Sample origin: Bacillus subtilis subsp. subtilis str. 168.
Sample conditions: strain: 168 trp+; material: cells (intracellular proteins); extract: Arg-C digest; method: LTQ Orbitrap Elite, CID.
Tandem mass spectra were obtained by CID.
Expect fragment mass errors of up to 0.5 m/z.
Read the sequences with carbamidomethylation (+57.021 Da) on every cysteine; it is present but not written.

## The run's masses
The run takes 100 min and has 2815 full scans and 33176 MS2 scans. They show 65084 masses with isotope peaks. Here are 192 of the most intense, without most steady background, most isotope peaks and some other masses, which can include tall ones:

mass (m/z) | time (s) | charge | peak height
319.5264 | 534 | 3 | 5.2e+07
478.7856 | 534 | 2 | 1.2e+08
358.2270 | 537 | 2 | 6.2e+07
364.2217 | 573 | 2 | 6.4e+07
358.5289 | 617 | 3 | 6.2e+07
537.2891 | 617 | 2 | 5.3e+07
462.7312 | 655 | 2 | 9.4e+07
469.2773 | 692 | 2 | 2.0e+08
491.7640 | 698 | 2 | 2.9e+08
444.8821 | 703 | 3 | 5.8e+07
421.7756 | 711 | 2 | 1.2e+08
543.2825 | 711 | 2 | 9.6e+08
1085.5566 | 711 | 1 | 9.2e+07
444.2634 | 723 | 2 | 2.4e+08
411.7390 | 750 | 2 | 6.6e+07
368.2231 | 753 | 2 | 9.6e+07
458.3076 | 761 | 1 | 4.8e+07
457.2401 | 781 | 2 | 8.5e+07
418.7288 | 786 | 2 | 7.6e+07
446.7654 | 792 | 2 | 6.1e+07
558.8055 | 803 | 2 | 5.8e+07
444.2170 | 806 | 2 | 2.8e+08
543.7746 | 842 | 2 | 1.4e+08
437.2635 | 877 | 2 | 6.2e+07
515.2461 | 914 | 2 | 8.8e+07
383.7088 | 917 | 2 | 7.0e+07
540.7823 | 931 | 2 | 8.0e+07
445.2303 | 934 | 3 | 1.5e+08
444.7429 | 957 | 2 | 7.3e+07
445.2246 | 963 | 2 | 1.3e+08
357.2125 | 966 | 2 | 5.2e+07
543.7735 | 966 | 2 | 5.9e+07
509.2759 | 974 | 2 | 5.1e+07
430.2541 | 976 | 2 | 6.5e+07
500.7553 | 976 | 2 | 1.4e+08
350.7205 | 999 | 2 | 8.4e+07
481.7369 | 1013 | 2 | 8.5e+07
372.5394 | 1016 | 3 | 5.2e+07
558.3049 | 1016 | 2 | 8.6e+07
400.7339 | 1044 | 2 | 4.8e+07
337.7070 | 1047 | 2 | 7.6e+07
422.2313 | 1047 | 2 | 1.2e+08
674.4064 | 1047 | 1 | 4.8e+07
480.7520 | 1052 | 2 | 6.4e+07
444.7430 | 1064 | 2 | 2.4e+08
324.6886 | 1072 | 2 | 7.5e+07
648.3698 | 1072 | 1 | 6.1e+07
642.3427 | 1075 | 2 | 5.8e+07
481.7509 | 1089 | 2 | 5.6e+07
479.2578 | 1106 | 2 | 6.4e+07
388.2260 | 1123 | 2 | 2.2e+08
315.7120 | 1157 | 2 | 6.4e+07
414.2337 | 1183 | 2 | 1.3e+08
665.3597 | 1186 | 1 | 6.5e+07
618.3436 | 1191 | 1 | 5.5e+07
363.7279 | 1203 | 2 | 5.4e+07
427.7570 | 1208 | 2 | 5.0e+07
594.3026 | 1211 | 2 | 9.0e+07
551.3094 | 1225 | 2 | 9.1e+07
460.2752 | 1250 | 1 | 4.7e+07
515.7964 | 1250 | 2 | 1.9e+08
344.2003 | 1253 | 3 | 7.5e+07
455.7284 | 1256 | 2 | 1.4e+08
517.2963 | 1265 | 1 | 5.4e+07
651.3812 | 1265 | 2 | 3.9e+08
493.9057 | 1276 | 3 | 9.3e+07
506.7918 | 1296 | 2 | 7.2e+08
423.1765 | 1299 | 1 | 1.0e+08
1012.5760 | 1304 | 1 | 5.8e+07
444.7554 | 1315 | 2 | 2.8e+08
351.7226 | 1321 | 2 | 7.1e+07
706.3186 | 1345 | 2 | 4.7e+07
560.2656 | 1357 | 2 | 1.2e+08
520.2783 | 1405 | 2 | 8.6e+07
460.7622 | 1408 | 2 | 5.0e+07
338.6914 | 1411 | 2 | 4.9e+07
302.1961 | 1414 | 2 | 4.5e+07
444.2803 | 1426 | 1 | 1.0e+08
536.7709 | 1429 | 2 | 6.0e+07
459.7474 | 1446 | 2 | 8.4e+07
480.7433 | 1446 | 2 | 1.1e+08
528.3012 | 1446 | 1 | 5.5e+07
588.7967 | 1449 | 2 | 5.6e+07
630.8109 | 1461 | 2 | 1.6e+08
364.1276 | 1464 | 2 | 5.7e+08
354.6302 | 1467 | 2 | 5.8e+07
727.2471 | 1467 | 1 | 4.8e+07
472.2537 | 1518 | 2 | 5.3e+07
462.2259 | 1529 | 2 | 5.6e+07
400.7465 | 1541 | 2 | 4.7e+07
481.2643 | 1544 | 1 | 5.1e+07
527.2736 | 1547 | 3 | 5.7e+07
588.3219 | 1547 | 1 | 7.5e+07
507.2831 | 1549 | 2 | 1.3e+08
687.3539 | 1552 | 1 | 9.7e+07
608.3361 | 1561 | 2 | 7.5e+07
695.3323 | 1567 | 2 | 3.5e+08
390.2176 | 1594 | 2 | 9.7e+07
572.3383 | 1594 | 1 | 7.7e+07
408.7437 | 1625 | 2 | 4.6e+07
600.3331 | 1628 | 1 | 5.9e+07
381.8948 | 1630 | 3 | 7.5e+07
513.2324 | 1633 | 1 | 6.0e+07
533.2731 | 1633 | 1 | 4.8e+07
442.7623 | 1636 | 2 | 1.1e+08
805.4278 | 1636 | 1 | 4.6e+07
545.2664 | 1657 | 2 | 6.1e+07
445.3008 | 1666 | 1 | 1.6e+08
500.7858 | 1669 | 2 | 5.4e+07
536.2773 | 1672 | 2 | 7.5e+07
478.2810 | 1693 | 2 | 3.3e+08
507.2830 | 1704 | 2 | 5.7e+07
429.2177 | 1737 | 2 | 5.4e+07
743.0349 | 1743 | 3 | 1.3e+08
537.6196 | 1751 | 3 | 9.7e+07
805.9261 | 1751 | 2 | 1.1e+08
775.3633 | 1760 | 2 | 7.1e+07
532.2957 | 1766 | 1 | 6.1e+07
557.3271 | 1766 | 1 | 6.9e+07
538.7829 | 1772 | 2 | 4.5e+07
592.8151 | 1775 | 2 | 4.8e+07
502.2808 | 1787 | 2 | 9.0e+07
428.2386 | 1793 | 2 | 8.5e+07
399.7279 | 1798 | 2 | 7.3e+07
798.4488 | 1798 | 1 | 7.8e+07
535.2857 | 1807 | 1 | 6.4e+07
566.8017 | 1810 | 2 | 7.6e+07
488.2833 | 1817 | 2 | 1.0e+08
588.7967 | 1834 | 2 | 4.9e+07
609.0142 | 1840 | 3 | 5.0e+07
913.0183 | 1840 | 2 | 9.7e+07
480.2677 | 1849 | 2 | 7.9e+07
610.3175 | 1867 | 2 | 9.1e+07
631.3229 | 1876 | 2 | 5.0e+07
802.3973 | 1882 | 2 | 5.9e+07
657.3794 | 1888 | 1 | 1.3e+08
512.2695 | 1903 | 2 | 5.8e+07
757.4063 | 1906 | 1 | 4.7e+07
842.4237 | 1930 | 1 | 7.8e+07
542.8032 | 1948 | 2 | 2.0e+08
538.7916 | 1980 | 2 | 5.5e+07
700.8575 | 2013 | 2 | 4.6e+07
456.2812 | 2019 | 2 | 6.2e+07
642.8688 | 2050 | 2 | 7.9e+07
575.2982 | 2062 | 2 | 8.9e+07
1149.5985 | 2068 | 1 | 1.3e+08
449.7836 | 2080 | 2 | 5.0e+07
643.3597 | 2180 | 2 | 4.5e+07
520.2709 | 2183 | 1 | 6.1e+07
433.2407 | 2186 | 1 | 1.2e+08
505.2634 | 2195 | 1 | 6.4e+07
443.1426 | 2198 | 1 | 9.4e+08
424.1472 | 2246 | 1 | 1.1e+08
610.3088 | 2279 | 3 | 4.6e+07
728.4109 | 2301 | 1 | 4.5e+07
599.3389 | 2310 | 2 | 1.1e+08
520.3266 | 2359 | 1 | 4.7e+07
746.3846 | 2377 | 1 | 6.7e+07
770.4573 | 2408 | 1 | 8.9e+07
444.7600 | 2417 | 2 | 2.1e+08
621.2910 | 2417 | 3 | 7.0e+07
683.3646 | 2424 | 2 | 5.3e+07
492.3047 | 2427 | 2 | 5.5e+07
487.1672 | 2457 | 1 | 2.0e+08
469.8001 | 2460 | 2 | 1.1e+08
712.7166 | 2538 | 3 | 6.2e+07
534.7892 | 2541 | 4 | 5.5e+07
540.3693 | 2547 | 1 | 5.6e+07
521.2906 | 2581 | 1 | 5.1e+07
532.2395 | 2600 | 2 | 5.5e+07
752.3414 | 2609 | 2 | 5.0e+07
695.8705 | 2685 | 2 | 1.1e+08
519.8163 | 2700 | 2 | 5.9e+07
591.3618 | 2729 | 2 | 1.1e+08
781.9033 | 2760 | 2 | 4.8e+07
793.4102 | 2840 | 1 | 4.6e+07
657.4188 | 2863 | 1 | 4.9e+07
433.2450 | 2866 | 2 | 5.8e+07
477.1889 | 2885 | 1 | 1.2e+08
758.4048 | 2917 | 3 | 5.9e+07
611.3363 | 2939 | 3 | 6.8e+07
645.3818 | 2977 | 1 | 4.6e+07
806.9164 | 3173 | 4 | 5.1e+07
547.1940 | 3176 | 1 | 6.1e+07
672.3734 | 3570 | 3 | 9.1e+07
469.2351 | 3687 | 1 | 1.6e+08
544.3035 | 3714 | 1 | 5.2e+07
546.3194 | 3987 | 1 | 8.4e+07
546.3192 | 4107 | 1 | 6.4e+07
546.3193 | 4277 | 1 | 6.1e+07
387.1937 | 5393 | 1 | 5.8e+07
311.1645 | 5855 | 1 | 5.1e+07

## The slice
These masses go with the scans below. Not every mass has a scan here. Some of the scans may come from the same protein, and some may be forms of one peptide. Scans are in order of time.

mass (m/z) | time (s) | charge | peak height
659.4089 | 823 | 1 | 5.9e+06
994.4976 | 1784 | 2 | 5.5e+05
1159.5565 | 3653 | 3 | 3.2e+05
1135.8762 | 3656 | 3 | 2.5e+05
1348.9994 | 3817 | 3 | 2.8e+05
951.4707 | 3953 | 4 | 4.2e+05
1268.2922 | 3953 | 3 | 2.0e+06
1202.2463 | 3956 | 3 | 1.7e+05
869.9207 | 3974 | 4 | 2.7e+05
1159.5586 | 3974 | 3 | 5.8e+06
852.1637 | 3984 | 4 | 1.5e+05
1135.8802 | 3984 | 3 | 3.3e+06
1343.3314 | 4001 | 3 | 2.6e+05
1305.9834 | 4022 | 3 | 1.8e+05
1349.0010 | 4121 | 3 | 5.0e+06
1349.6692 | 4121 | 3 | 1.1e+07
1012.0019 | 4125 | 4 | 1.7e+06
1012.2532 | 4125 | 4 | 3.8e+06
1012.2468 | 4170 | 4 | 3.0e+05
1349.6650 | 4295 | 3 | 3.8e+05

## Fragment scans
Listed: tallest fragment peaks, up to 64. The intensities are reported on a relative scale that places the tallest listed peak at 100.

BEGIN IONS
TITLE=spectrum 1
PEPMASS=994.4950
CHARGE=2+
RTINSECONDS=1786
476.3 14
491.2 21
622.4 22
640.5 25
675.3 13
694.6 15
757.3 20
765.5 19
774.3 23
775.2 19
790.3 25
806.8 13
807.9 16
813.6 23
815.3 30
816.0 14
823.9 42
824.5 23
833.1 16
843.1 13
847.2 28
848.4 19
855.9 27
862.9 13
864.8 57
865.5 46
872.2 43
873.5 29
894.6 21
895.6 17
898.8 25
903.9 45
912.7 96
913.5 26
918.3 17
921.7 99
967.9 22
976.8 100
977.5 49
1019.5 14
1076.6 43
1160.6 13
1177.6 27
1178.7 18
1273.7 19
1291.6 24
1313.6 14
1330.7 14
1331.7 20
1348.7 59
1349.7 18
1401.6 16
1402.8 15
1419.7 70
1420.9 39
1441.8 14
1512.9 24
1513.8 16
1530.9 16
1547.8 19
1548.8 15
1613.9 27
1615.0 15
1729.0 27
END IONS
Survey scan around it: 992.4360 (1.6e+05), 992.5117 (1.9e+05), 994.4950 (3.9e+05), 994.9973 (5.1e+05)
Matches:
#1 ELVVQAGNTGTQDKATDLQ (0.99)
Annotation: b18++ = 921.7, b9+ or b18-H2O++ = 912.7, y14+ = 1419.7, y13+ = 1348.7, y10+ = 1076.6, y16++ = 823.9, y14+ 13C = 1420.9, y17++ = 873.5, y11+ = 1177.6, b17+ = 1729.0, b16+ = 1613.9, y7+ = 790.3, b6+ = 640.5, b15+ = 1512.9, y12+ = 1291.6, b6-H2O+ = 622.4, b9-H2O+ = 894.6, y13-NH3+ = 1331.7, y12-H2O+ = 1273.7, y15+ = 1547.8, y11+ 13C = 1178.7, y13+ 13C = 1349.7, b15+ 13C = 1513.8, y15+ 13C = 1548.8, b16+ 13C = 1615.0, y9+ = 1019.5, y4+ = 476.3, y13-H2O+ = 1330.7, b14+ = 1441.8, b13+ = 1313.6, y11-NH3+ = 1160.6

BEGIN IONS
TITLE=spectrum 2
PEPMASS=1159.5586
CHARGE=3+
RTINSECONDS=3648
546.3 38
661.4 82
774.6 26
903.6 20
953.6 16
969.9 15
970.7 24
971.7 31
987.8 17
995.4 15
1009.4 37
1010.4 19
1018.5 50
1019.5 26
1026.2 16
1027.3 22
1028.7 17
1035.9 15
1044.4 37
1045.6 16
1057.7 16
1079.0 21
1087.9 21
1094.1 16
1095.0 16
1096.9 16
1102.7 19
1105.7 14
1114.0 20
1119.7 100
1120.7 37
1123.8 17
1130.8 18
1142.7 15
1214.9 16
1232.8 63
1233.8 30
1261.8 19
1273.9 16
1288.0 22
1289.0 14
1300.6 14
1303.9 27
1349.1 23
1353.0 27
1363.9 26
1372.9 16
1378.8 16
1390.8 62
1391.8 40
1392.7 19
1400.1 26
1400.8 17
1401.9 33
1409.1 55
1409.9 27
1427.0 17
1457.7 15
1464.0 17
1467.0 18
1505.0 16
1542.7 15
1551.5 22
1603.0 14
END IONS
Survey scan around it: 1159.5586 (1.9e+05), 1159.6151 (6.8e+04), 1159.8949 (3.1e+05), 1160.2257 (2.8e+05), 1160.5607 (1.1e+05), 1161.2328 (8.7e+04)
Matches:
#1 AGNTGTQDKATDLQSIQDEISALTDEIDGISNR (0.90)
Annotation: y10+ = 1119.7, y6+ = 661.4, y11+ = 1232.8, y13+ = 1390.8, b27++ = 1409.1, y9+ = 1018.5, y13+ 13C = 1391.8, y5+ = 546.3, y10+ 13C = 1120.7, b20++ = 1044.4, b14+ = 1401.9, y11+ 13C = 1233.8, y12+ = 1303.9, y9+ 13C = 1019.5, y7+ = 774.6, b25++ = 1288.0, b30++ = 1551.5, b21++ = 1087.9, y8+ = 903.6, y20++ = 1102.7, b19++ = 987.8, b13+ = 1273.9, b12-H2O+ = 1142.7, y18++ = 995.4

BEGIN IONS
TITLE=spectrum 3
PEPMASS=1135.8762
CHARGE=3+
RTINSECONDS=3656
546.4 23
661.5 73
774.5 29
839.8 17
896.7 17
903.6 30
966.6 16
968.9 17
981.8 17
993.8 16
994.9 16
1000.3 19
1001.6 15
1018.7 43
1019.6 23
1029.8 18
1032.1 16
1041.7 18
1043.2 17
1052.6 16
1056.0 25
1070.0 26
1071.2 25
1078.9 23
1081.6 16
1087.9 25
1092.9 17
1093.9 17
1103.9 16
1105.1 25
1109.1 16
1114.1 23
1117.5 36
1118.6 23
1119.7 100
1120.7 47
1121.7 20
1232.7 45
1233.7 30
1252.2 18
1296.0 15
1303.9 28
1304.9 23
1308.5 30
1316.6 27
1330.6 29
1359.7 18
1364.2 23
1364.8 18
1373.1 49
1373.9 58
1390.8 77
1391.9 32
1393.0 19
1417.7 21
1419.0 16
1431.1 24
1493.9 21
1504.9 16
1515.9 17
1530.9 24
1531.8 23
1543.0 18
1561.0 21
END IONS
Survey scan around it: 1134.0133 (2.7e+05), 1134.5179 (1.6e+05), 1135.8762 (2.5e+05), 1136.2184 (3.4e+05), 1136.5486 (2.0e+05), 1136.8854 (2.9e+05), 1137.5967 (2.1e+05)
Compared with scan 2, this peptide measures about 71.05 Da lighter. The peaks in common include scan 2's y6+, y7+, y8+, y9+, y10+, y11+, y12+ and y13+. Moved by the same mass, divided by the ion's charge: scan 2's b14+ to 1330.6 (b13+ here), b25++ to 1252.2 (b24++ here), b27++ to 1373.1 (b26++ here), b30++ to 1515.9 (b29++ here).
Matches:
#1 GNTGTQDKATDLQSIQDEISALTDEIDGISNR (0.90)
Annotation: y10+ = 1119.7, y13+ = 1390.8, y6+ = 661.5, b26++ = 1373.1, y10+ 13C = 1120.7, y11+ = 1232.7, y9+ = 1018.7, y13+ 13C = 1391.9, y8+ = 903.6, y11+ 13C = 1233.7, y7+ = 774.5, b13+ = 1330.6, y12+ = 1303.9, b21++ = 1087.9, b15+ = 1530.9, b27++ = 1431.1, y9+ 13C = 1019.6, y12+ 13C = 1304.9, b15+ 13C = 1531.8, y5+ = 546.4, b14+ = 1417.7, b24++ = 1252.2, b29++ = 1515.9, b20-H2O++ = 1043.2

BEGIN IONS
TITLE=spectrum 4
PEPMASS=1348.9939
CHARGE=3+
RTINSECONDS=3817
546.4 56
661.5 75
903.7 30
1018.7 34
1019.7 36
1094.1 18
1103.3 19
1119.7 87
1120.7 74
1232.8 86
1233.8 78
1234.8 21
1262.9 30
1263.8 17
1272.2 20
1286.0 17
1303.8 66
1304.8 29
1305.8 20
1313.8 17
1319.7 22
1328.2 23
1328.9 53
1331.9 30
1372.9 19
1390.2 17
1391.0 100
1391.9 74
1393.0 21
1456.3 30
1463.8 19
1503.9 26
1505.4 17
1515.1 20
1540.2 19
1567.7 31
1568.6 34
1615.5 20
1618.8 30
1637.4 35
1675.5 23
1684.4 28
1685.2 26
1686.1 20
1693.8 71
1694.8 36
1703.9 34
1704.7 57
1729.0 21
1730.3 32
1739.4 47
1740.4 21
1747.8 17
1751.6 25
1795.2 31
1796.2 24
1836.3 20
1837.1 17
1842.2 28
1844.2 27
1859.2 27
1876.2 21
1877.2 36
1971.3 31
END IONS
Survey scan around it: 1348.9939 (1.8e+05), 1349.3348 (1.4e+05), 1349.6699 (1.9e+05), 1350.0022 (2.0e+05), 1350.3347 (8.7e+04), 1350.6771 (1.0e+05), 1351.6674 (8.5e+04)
Against scan 2, this peptide measures about 568.31 Da heavier. The peaks in common include scan 2's y5+, y6+, y8+, y9+, y10+, y11+, y12+ and y13+. Moved by the same mass, divided by the ion's charge: scan 2's b13+ to 1842.2 (b18+ here), b20++ to 1328.2 (b25++ here).
Matches:
#1 ELVVQAGNTGTQDKATDLQSIQDEISALTDEIDGISNR (0.90)
Annotation: y13+ = 1391.0, y10+ = 1119.7, y11+ = 1232.8, y11+ 13C = 1233.8, y6+ = 661.5, y10+ 13C = 1120.7, y13+ 13C = 1391.9, y12+ = 1303.8, y5+ = 546.4, y9+ = 1018.7, y29++ = 1567.7, y8+ = 903.7, y12+ 13C = 1304.8, b18+ = 1842.2, y14+ = 1503.9, b25++ = 1328.2, b17+ = 1729.0, y17+ = 1876.2, b28++ = 1463.8, y13-H2O+ = 1372.9, b13+ = 1313.8, y16+ = 1747.8, b29-H2O++ = 1505.4

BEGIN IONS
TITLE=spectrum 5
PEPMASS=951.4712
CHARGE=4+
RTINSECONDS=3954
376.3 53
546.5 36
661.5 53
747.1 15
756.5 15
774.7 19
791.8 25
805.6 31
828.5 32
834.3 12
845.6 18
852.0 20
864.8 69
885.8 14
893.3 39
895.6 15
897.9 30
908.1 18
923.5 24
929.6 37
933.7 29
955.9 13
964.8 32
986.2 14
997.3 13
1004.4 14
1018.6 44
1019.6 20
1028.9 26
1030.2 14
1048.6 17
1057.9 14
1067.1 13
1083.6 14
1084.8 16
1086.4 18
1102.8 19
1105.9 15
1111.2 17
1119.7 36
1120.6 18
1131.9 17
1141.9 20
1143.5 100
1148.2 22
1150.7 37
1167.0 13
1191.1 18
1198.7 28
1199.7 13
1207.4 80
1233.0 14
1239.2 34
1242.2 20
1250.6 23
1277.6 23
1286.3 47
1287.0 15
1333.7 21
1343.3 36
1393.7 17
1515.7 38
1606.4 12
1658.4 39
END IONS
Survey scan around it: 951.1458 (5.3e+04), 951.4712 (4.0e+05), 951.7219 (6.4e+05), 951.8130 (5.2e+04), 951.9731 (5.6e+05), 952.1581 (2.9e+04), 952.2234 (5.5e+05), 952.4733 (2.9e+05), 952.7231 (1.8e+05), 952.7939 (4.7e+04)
Compared with scan 4, this peptide measures about 242.10 Da lighter. Recurring here: scan 4's y5+, y6+, y9+ and y10+. Moved by the same mass, divided by the ion's charge: that scan's b25++ to 1207.4 (b23++ here).
Matches:
#1 VVQAGNTGTQDKATDLQSIQDEISALTDEIDGISNR (0.99)
Annotation: b23++ = 1207.4, b17++ = 864.8, y3+ = 376.3, y6+ = 661.5, b25++ = 1286.3, y9+ = 1018.6, b29++ = 1515.7, b22++ = 1150.7, y5+ = 546.5, y10+ = 1119.7, b9+ = 828.5, b19++ = 964.8, b20++ = 1028.9, b24++ = 1250.6, y9+ 13C = 1019.6, y20++ = 1102.8, b18++ = 908.1, y10+ 13C = 1120.6, b21++ = 1086.4, b27++ = 1393.7, y7-H2O+ = 756.5, y18-H2O++ = 986.2

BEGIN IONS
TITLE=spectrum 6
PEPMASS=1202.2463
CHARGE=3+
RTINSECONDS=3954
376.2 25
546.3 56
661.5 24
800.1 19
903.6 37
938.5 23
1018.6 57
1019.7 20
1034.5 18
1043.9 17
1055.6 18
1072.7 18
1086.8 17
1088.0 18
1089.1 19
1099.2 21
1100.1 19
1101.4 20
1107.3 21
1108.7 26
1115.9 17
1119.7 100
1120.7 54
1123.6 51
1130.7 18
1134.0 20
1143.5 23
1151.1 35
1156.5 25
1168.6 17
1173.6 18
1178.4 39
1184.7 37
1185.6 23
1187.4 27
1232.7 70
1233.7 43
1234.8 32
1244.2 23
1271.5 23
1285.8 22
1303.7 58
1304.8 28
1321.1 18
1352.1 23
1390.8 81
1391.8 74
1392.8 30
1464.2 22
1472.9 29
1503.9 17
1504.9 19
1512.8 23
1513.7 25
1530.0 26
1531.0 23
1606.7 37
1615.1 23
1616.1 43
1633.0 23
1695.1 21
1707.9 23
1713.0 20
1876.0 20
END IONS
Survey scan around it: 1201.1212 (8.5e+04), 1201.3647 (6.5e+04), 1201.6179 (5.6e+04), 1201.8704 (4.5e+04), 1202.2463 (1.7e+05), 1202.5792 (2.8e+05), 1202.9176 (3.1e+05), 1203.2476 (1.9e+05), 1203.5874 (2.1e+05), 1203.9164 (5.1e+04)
Relative to scan 2, this peptide measures about 128.06 Da heavier. Recurring here: scan 2's y5+, y6+, y8+, y9+, y10+, y11+, y12+ and y13+. Shifted by that mass, divided by the ion's charge: that scan's b25++ to 1352.1 (b26++ here), b27++ to 1472.9 (b28++ here).
Matches:
#1 QAGNTGTQDKATDLQSIQDEISALTDEIDGISNR (0.90)
Annotation: y10+ = 1119.7, y13+ = 1390.8, y13+ 13C = 1391.8, y11+ = 1232.7, y12+ = 1303.7, y9+ = 1018.6, y5+ = 546.3, y10+ 13C = 1120.7, y11+ 13C = 1233.7, b23-H2O++ = 1178.4, y8+ = 903.6, b31-H2O++ = 1606.7, b28++ = 1472.9, y12+ 13C = 1304.8, b23++ = 1187.4, y3+ = 376.2, b15-NH3+ 13C = 1513.7, b12-NH3+ = 1156.5, y6+ = 661.5, b26++ = 1352.1, y17++ = 938.5, y15+ = 1633.0, b15-NH3+ = 1512.8, b21-H2O++ = 1099.2, y17+ = 1876.0, y9+ 13C = 1019.7, y14+ 13C = 1504.9, b11-NH3+ = 1055.6, b11+ = 1072.7, b12+ = 1173.6, y14+ = 1503.9

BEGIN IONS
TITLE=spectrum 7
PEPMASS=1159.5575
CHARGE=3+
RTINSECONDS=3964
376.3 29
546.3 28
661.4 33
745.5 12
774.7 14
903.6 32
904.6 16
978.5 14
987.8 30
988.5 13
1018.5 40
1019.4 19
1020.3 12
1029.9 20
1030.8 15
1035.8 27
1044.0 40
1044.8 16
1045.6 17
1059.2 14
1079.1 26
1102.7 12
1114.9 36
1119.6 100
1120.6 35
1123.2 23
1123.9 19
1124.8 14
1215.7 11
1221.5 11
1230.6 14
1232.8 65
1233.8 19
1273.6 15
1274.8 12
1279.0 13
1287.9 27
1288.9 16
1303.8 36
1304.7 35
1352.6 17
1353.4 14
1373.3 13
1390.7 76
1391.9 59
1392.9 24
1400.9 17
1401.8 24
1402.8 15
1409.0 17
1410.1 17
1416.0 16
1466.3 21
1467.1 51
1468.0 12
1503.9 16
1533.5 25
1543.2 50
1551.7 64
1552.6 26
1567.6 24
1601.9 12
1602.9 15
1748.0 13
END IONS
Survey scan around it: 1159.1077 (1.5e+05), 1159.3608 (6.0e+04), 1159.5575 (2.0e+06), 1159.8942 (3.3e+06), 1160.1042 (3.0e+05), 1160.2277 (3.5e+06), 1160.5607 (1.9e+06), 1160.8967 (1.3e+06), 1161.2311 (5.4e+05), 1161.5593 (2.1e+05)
Same precursor as scan 2, but 5 min later. Shared peaks include scan 2's y7+, y8+, y9+, y10+, y11+, y12+, y13+ and y20++.
Matches:
#1 AGNTGTQDKATDLQSIQDEISALTDEIDGISNR (0.99)
Annotation: y10+ = 1119.6, y13+ = 1390.7, y11+ = 1232.8, b30++ = 1551.7, b20++ = 1044.0, y9+ = 1018.5, y12+ = 1303.8, y10+ 13C = 1120.6, y12+ 13C = 1304.7, y6+ = 661.4, y8+ = 903.6, b19++ = 987.8, y3+ = 376.3, y5+ = 546.3, b25++ = 1287.9, y29++ = 1567.6, b14+ = 1401.8, b22++ = 1123.2, b28++ = 1466.3, y11+ 13C = 1233.8, y9+ 13C = 1019.4, b27++ = 1409.0, b11+ = 1045.6, y14+ = 1503.9, y8+ 13C = 904.6, b13+ = 1273.6, b14+ 13C = 1402.8, b19-H2O++ = 978.5, y7+ = 774.7, y16+ = 1748.0, b8+ = 745.5, y20++ = 1102.7, b16+ = 1601.9, b13+ 13C = 1274.8, y11-NH3+ = 1215.7

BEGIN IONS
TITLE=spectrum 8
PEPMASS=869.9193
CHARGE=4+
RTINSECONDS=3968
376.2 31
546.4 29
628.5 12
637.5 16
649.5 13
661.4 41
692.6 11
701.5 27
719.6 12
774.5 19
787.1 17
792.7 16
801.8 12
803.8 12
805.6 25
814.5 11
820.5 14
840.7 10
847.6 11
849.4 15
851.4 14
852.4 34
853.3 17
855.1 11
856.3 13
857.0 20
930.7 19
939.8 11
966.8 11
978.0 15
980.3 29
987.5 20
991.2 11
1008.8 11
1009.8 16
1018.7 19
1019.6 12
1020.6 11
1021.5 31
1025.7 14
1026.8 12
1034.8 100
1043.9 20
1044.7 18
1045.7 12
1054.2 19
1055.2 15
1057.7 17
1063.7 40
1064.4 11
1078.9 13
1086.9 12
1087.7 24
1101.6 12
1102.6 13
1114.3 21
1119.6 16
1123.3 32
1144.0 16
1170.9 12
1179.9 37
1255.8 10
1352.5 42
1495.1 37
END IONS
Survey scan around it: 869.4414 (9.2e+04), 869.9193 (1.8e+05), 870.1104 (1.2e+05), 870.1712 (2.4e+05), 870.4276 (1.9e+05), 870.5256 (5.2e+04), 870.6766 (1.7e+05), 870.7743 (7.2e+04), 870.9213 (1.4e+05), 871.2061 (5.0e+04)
The same neutral mass as scan 7, at another charge and at about the same time. Shared peaks include scan 7's b19++, b22++, y3+, y5+, y6+, y7+, y9+ and y10+.
Matches:
#1 AGNTGTQDKATDLQSIQDEISALTDEIDGISNR (0.99)
Annotation: b26++ = 1352.5, y6+ = 661.4, b23++ = 1179.9, b29++ = 1495.1, b22++ = 1123.3, y3+ = 376.2, y5+ = 546.4, b14++ = 701.5, b21++ = 1087.7, b22-H2O++ = 1114.3, b19++ = 987.5, y9+ = 1018.7, y7+ = 774.5, b16-H2O++ = 792.7, b13++ = 637.5, y10+ = 1119.6, y10-NH3+ or y20++ = 1102.6, b16++ = 801.8, y10-H2O+ = 1101.6, y9+ 13C = 1019.6

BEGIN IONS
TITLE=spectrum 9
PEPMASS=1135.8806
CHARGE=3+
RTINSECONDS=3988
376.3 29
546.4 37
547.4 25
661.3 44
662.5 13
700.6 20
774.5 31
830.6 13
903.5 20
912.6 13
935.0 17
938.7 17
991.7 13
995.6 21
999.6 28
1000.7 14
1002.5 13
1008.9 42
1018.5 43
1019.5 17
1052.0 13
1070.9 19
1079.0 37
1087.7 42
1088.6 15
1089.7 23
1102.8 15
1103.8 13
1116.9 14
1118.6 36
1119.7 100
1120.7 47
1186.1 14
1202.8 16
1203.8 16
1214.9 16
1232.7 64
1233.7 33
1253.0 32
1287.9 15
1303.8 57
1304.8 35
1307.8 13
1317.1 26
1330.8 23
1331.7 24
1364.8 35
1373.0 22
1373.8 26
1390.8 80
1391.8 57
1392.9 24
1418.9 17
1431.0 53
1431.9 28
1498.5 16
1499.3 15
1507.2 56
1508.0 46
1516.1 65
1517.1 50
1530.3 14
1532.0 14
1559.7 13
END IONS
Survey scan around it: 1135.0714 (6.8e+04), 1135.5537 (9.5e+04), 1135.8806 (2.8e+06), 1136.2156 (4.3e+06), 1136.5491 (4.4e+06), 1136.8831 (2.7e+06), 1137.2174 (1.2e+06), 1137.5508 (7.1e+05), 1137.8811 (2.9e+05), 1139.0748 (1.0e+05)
The same precursor as scan 3, but 6 min later. Shared peaks include that scan's y6+, y7+, y8+, y9+, y10+, y11+, y12+ and y13+.
Matches:
#1 GNTGTQDKATDLQSIQDEISALTDEIDGISNR (0.90)
Annotation: y10+ = 1119.7, y13+ = 1390.8, b29++ = 1516.1, y11+ = 1232.7, y13+ 13C = 1391.8, y12+ = 1303.8, b27++ = 1431.0, y10+ 13C = 1120.7, y6+ = 661.3, y9+ = 1018.5, b21++ = 1087.7, b19++ = 1008.9, y5+ = 546.4, y12+ 13C = 1304.8, y11+ 13C = 1233.7, y7+ = 774.5, y3+ = 376.3, b19-H2O++ = 999.6, b11+ = 1089.7, b13+ = 1330.8, y8+ = 903.5, y9+ 13C = 1019.5, y17++ = 938.7, y20++ = 1102.8, b30++ = 1559.7, y6+ 13C = 662.5, b25-H2O++ = 1307.8, b20++ = 1052.0

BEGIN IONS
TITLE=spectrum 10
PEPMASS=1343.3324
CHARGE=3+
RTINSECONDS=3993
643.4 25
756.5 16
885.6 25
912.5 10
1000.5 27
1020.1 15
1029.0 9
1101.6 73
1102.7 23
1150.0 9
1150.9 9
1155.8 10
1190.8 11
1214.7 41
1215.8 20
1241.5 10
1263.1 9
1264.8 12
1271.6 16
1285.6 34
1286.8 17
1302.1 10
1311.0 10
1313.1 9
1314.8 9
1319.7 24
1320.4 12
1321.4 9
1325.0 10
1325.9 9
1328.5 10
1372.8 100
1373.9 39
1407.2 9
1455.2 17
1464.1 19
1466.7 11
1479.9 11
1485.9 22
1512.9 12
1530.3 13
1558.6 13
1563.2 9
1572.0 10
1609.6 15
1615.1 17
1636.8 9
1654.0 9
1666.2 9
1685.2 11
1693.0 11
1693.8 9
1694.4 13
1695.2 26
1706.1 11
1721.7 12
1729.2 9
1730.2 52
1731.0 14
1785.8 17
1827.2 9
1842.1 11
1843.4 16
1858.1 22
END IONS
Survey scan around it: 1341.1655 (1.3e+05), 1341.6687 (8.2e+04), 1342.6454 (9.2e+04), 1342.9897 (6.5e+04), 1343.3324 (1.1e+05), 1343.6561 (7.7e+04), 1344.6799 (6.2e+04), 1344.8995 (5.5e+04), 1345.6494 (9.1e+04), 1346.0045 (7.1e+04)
Against scan 4, this peptide measures about 16.98 Da lighter. Recurring here: scan 4's b17+, b18+, b25++ and b28++.
Matches:
#1 ELVVQAGNTGTQDKATDLQSIQDEISALTDEIDGISN(-nh3)R (0.60)
Annotation: y33++ = 1730.2, y32++ = 1695.2, b28++ = 1464.1, b24++ = 1271.6, y30++ = 1609.6, y28++ = 1530.3, b15+ = 1512.9, y27++ = 1479.9, b18+ = 1842.1, b32++ = 1693.0, b25++ = 1328.5, b9+ = 912.5, b30++ = 1572.0, b22++ = 1150.0, b17+ = 1729.2, b30-H2O++ = 1563.2, y36+++ or b24-H2O++ = 1263.1

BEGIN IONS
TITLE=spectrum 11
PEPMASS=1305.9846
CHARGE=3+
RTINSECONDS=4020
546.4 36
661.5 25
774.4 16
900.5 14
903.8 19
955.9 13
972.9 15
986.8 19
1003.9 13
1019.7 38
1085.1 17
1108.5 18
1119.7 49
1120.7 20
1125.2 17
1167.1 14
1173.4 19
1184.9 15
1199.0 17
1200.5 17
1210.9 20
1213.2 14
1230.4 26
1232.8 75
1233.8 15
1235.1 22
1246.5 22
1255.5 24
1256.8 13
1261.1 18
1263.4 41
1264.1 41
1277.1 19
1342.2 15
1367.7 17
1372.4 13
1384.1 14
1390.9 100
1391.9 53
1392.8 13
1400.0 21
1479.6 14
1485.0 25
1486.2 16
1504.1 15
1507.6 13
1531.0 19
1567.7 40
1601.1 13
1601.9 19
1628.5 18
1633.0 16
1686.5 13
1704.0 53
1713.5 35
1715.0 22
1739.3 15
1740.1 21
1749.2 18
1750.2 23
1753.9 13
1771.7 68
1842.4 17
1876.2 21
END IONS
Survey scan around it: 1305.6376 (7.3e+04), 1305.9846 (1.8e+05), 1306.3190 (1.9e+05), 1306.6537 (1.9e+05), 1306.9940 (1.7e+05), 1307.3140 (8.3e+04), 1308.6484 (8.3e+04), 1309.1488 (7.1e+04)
Against scan 5, the neutral mass is about 113.08 Da heavier. The peaks in common include scan 5's y5+, y6+ and y10+. Moved by the same mass, divided by the ion's charge: that scan's b20++ to 1085.1 (b21++ here).
Matches:
#1 LVVQAGNTGTQDKATDLQSIQDEISALTDEIDGISNR (0.90)
Annotation: y13+ = 1390.9, y11+ = 1232.8, y13+ 13C = 1391.9, y10+ = 1119.7, y29++ = 1567.7, y5+ = 546.4, y6+ = 661.5, b15+ = 1485.0, y17+ = 1876.2, y10+ 13C = 1120.7, b31++ = 1628.5, b21++ = 1085.1, y7+ = 774.4, b15+ 13C = 1486.2, y15+ = 1633.0, y11+ 13C = 1233.8, b12+ = 1184.9, y27-H2O++ = 1479.6, b29++ = 1507.6

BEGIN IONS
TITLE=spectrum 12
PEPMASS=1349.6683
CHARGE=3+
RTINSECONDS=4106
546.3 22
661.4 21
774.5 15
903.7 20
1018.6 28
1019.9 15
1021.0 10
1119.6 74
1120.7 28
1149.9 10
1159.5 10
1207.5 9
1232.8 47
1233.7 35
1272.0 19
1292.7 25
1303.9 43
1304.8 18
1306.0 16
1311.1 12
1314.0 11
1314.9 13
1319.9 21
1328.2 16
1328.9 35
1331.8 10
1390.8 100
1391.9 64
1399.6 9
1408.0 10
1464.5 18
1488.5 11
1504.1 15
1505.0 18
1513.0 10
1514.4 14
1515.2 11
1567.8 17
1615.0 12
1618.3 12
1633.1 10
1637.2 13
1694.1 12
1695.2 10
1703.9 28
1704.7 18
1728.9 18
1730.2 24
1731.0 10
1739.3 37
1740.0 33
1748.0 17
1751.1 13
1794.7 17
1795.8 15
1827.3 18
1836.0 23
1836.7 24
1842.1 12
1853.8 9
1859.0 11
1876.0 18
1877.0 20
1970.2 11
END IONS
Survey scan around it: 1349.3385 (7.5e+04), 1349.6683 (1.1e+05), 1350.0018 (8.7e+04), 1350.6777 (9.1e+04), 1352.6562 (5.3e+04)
Matches:
#1 ELVVQAGNTGTQDKATDLQSIQ(deam)DEISALTDEIDGISNR selected as M+1 (0.90)
Annotation: y13+ = 1390.8, y10+ = 1119.6, y13+ 13C = 1391.9, y11+ = 1232.8, y12+ = 1303.9, y33++ = 1739.3, b25++ = 1328.9, y11+ 13C = 1233.7, y9+ = 1018.6, y10+ 13C = 1120.7, y32++ = 1703.9, b35++ = 1836.0, y5+ = 546.3, b25-H2O++ = 1319.9, y6+ = 661.4, y17+ = 1877.0, y8+ = 903.7, b28++ = 1464.5, y12+ 13C = 1304.8, b17+ = 1728.9, y16+ = 1748.0, y29++ = 1567.8, y34-H2O++ = 1794.7, y7+ = 774.5, b31++ = 1637.2, b33++ = 1751.1, b18+ = 1842.1, y15-H2O+ = 1615.0, y30++ = 1618.3, y17-H2O+ = 1859.0, b19+ = 1970.2, b15+ = 1513.0, b27++ = 1408.0

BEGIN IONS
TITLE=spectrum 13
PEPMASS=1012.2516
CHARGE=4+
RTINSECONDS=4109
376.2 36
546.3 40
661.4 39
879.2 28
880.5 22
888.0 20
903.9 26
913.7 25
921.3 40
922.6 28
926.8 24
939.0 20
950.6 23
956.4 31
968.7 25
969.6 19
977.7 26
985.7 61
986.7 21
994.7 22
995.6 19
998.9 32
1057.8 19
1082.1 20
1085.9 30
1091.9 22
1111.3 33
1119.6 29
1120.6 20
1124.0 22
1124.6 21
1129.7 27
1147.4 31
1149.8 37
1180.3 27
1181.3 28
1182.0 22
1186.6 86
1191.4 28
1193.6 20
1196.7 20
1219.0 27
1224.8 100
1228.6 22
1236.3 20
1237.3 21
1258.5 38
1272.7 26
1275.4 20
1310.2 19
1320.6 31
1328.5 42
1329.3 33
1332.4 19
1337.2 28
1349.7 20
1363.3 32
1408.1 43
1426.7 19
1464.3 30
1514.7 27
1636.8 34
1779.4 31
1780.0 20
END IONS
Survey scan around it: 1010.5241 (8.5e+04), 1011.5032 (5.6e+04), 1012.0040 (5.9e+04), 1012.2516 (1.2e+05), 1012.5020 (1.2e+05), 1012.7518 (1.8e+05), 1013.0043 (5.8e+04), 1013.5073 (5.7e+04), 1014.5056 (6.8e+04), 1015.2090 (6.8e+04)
Relative to scan 4, the neutral mass is about 1.02 Da heavier. Shared peaks include that scan's b25++, b28++, y5+, y6+ and y10+.
Matches:
#1 ELVVQAGNTGTQDKATDLQSIQ(deam)DEISALTDEIDGISNR (0.50)
#2 ELVVQAGNTGTQDKATDLQ(deam)SIQDEISALTDEIDGISNR (0.15)
#3 ELVVQ(deam)AGNTGTQDKATDLQSIQDEISALTDEIDGISNR (0.05)
#4 ELVVQAGNTGTQ(deam)DKATDLQSIQDEISALTDEIDGISNR (0.05)
Annotation under the best match: b19++ = 985.7, b27++ = 1408.1, b25++ = 1328.5, y5+ = 546.3, y6+ = 661.4, b22++ = 1149.8, y3+ = 376.2, b31++ = 1636.8, b26-H2O++ = 1363.3, b34++ = 1779.4, b21++ = 1085.9, b28++ = 1464.3, y10+ = 1119.6, b29++ = 1514.7, y17++ = 939.0, y10+ 13C = 1120.6

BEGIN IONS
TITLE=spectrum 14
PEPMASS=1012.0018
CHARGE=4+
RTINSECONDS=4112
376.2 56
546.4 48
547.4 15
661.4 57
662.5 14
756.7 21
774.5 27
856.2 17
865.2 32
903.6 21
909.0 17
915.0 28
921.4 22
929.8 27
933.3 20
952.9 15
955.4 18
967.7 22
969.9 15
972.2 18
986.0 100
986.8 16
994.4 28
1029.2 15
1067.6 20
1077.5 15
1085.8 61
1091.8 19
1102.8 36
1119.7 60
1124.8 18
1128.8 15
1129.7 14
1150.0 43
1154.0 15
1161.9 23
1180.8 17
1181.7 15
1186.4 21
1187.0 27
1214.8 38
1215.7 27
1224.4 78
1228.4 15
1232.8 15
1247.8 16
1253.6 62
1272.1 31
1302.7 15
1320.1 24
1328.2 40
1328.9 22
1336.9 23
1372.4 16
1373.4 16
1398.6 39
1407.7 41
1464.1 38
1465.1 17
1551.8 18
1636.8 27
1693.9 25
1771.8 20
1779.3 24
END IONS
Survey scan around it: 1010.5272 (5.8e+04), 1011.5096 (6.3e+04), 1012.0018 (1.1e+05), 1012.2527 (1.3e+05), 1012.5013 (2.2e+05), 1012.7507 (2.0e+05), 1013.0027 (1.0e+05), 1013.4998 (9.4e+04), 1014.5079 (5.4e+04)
The same neutral mass as scan 4, in a different charge state, but 5 min later. The peaks in common include that scan's b25++, b28++, y5+, y6+, y8+, y10+ and y11+.
Matches:
#1 ELVVQAGNTGTQDKATDLQSIQDEISALTDEIDGISNR (0.90)
Annotation: b21++ = 1085.8, y10+ = 1119.7, y6+ = 661.4, y3+ = 376.2, y5+ = 546.4, b22++ = 1150.0, b27++ = 1407.7, b25++ = 1328.2, b28++ = 1464.1, y20++ = 1102.8, b17++ = 865.2, b31++ = 1636.8, y7+ = 774.5, b34++ = 1779.3, y8+ = 903.6, y5+ 13C = 547.4, b20++ = 1029.2, y11+ = 1232.8, y24++ = 1302.7, y6+ 13C = 662.5

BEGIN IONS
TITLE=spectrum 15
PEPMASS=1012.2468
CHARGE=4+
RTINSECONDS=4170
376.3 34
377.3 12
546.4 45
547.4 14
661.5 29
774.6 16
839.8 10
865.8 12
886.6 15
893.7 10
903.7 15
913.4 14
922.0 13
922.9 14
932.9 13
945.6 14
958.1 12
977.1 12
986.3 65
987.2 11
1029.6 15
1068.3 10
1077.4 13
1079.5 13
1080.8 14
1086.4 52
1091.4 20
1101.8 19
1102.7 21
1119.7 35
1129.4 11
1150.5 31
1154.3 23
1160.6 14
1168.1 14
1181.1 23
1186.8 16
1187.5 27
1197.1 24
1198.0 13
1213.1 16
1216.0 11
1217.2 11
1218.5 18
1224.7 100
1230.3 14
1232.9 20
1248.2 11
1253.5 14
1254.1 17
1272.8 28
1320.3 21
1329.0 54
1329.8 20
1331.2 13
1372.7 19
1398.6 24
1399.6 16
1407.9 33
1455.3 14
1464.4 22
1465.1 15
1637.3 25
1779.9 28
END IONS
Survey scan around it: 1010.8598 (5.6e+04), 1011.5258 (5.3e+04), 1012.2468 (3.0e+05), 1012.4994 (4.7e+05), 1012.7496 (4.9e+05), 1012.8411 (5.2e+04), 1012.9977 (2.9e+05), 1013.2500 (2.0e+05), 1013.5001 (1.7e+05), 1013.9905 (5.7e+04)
Matches:
#1 ELVVQ(deam)AGNTGTQDKATDLQSIQDEISALTDEIDGISNR (0.35)
#2 ELVVQAGN(deam)TGTQDKATDLQSIQDEISALTDEIDGISNR (0.30)
#3 ELVVQAGNTGTQ(deam)DKATDLQSIQDEISALTDEIDGISNR (0.15)
Annotation under the best match: b19++ = 986.3, b25++ = 1329.0, b21++ = 1086.4, y5+ = 546.4, y10+ = 1119.7, y3+ = 376.3, b27++ = 1407.9, b22++ = 1150.5, y6+ = 661.5, b31++ = 1637.3, b28++ = 1464.4, y20++ = 1102.7, y7+ = 774.6, y8+ = 903.7, b20++ or y19-H2O++ = 1029.6, b28-H2O++ = 1455.3, y5+ 13C = 547.4, b18++ = 922.0, b19-H2O++ = 977.1, y3+ 13C = 377.3, b17++ = 865.8

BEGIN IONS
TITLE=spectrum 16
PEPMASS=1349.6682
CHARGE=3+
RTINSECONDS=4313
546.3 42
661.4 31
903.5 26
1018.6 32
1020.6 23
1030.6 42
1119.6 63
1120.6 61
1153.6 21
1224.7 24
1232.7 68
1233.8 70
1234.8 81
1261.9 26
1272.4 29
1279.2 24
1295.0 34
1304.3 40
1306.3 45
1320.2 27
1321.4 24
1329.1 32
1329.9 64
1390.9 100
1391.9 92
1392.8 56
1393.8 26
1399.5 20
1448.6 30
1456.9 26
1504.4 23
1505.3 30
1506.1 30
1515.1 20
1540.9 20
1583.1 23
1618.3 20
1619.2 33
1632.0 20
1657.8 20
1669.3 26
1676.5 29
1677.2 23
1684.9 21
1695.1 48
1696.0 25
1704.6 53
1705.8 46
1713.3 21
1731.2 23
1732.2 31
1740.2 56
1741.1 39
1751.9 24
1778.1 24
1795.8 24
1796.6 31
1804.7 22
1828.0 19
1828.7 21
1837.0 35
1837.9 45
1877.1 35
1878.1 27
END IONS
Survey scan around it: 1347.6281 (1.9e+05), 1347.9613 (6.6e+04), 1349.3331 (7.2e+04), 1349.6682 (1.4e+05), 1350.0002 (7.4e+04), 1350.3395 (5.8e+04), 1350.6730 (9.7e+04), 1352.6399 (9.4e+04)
Matches:
#1 ELVVQAGN(deam)TGTQDKATDLQSIQ(deam)DEISALTDEIDGISNR (0.20)
#2 ELVVQAGN(deam)TGTQDKATDLQ(deam)SIQDEISALTDEIDGISNR (0.15)
#3 ELVVQAGNTGTQDKATDLQ(deam)SIQ(deam)DEISALTDEIDGISNR (0.05)
#4 ELVVQAGN(deam)TGTQ(deam)DKATDLQSIQDEISALTDEIDGISNR (0.05)
Annotation under the best match: y13+ = 1390.9, y13+ 13C = 1391.9, y11+ = 1232.7, y10+ = 1119.6, y33++ = 1740.2, y32++ = 1704.6, y5+ = 546.3, y17+ = 1877.1, y9+ = 1018.6, b25++ = 1329.1, y6+ = 661.4, y17+ 13C = 1878.1, b25-H2O++ = 1320.2, y8+ = 903.5, b20-H2O++ or y28-H2O+++ = 1020.6, b32-H2O++ = 1684.9, b27-H2O++ = 1399.5, y30++ = 1618.3

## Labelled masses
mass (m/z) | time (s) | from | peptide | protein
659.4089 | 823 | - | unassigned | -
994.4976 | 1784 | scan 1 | ELVVQAGNTGTQDKATDLQ | hag
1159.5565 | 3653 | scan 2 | AGNTGTQDKATDLQSIQDEISALTDEIDGISNR | hag
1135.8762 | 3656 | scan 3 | GNTGTQDKATDLQSIQDEISALTDEIDGISNR | hag
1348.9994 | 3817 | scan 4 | ELVVQAGNTGTQDKATDLQSIQDEISALTDEIDGISNR | hag
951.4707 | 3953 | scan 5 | VVQAGNTGTQDKATDLQSIQDEISALTDEIDGISNR | hag
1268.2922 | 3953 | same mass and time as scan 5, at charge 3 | VVQAGNTGTQDKATDLQSIQDEISALTDEIDGISNR | hag
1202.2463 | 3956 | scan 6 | QAGNTGTQDKATDLQSIQDEISALTDEIDGISNR | hag
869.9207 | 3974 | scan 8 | AGNTGTQDKATDLQSIQDEISALTDEIDGISNR | hag
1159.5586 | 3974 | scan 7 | AGNTGTQDKATDLQSIQDEISALTDEIDGISNR | hag
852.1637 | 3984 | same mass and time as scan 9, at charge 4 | GNTGTQDKATDLQSIQDEISALTDEIDGISNR | hag
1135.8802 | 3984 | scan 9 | GNTGTQDKATDLQSIQDEISALTDEIDGISNR | hag
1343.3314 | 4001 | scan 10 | ELVVQAGNTGTQDKATDLQSIQDEISALTDEIDGISN(-nh3)R (uncertain) | hag, if the peptide is right
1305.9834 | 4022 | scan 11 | LVVQAGNTGTQDKATDLQSIQDEISALTDEIDGISNR | hag
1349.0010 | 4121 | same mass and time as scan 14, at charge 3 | ELVVQAGNTGTQDKATDLQSIQDEISALTDEIDGISNR | hag
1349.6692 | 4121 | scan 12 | ELVVQAGNTGTQDKATDLQSIQ(deam)DEISALTDEIDGISNR selected as M+1 | hag
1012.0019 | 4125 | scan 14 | ELVVQAGNTGTQDKATDLQSIQDEISALTDEIDGISNR | hag
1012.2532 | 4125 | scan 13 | ELVVQAGNTGTQDKATDLQSIQ(deam)DEISALTDEIDGISNR (uncertain) | hag, if the peptide is right
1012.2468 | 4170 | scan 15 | ELVVQ(deam)AGNTGTQDKATDLQSIQDEISALTDEIDGISNR (only a guess) | hag, if the peptide is right
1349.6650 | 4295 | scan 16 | ELVVQAGN(deam)TGTQDKATDLQSIQ(deam)DEISALTDEIDGISNR (only a guess) | hag, if the peptide is right

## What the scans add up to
- Scans 1, 2, 3, 4, 5, 6, 7, 8, 9, 11, 12 and 14: 7 peptides of Flagellin (hag, P02968). These scans cover residues 92-129 of its 304 residues. Scans 10, 13, 15 and 16 may belong here too.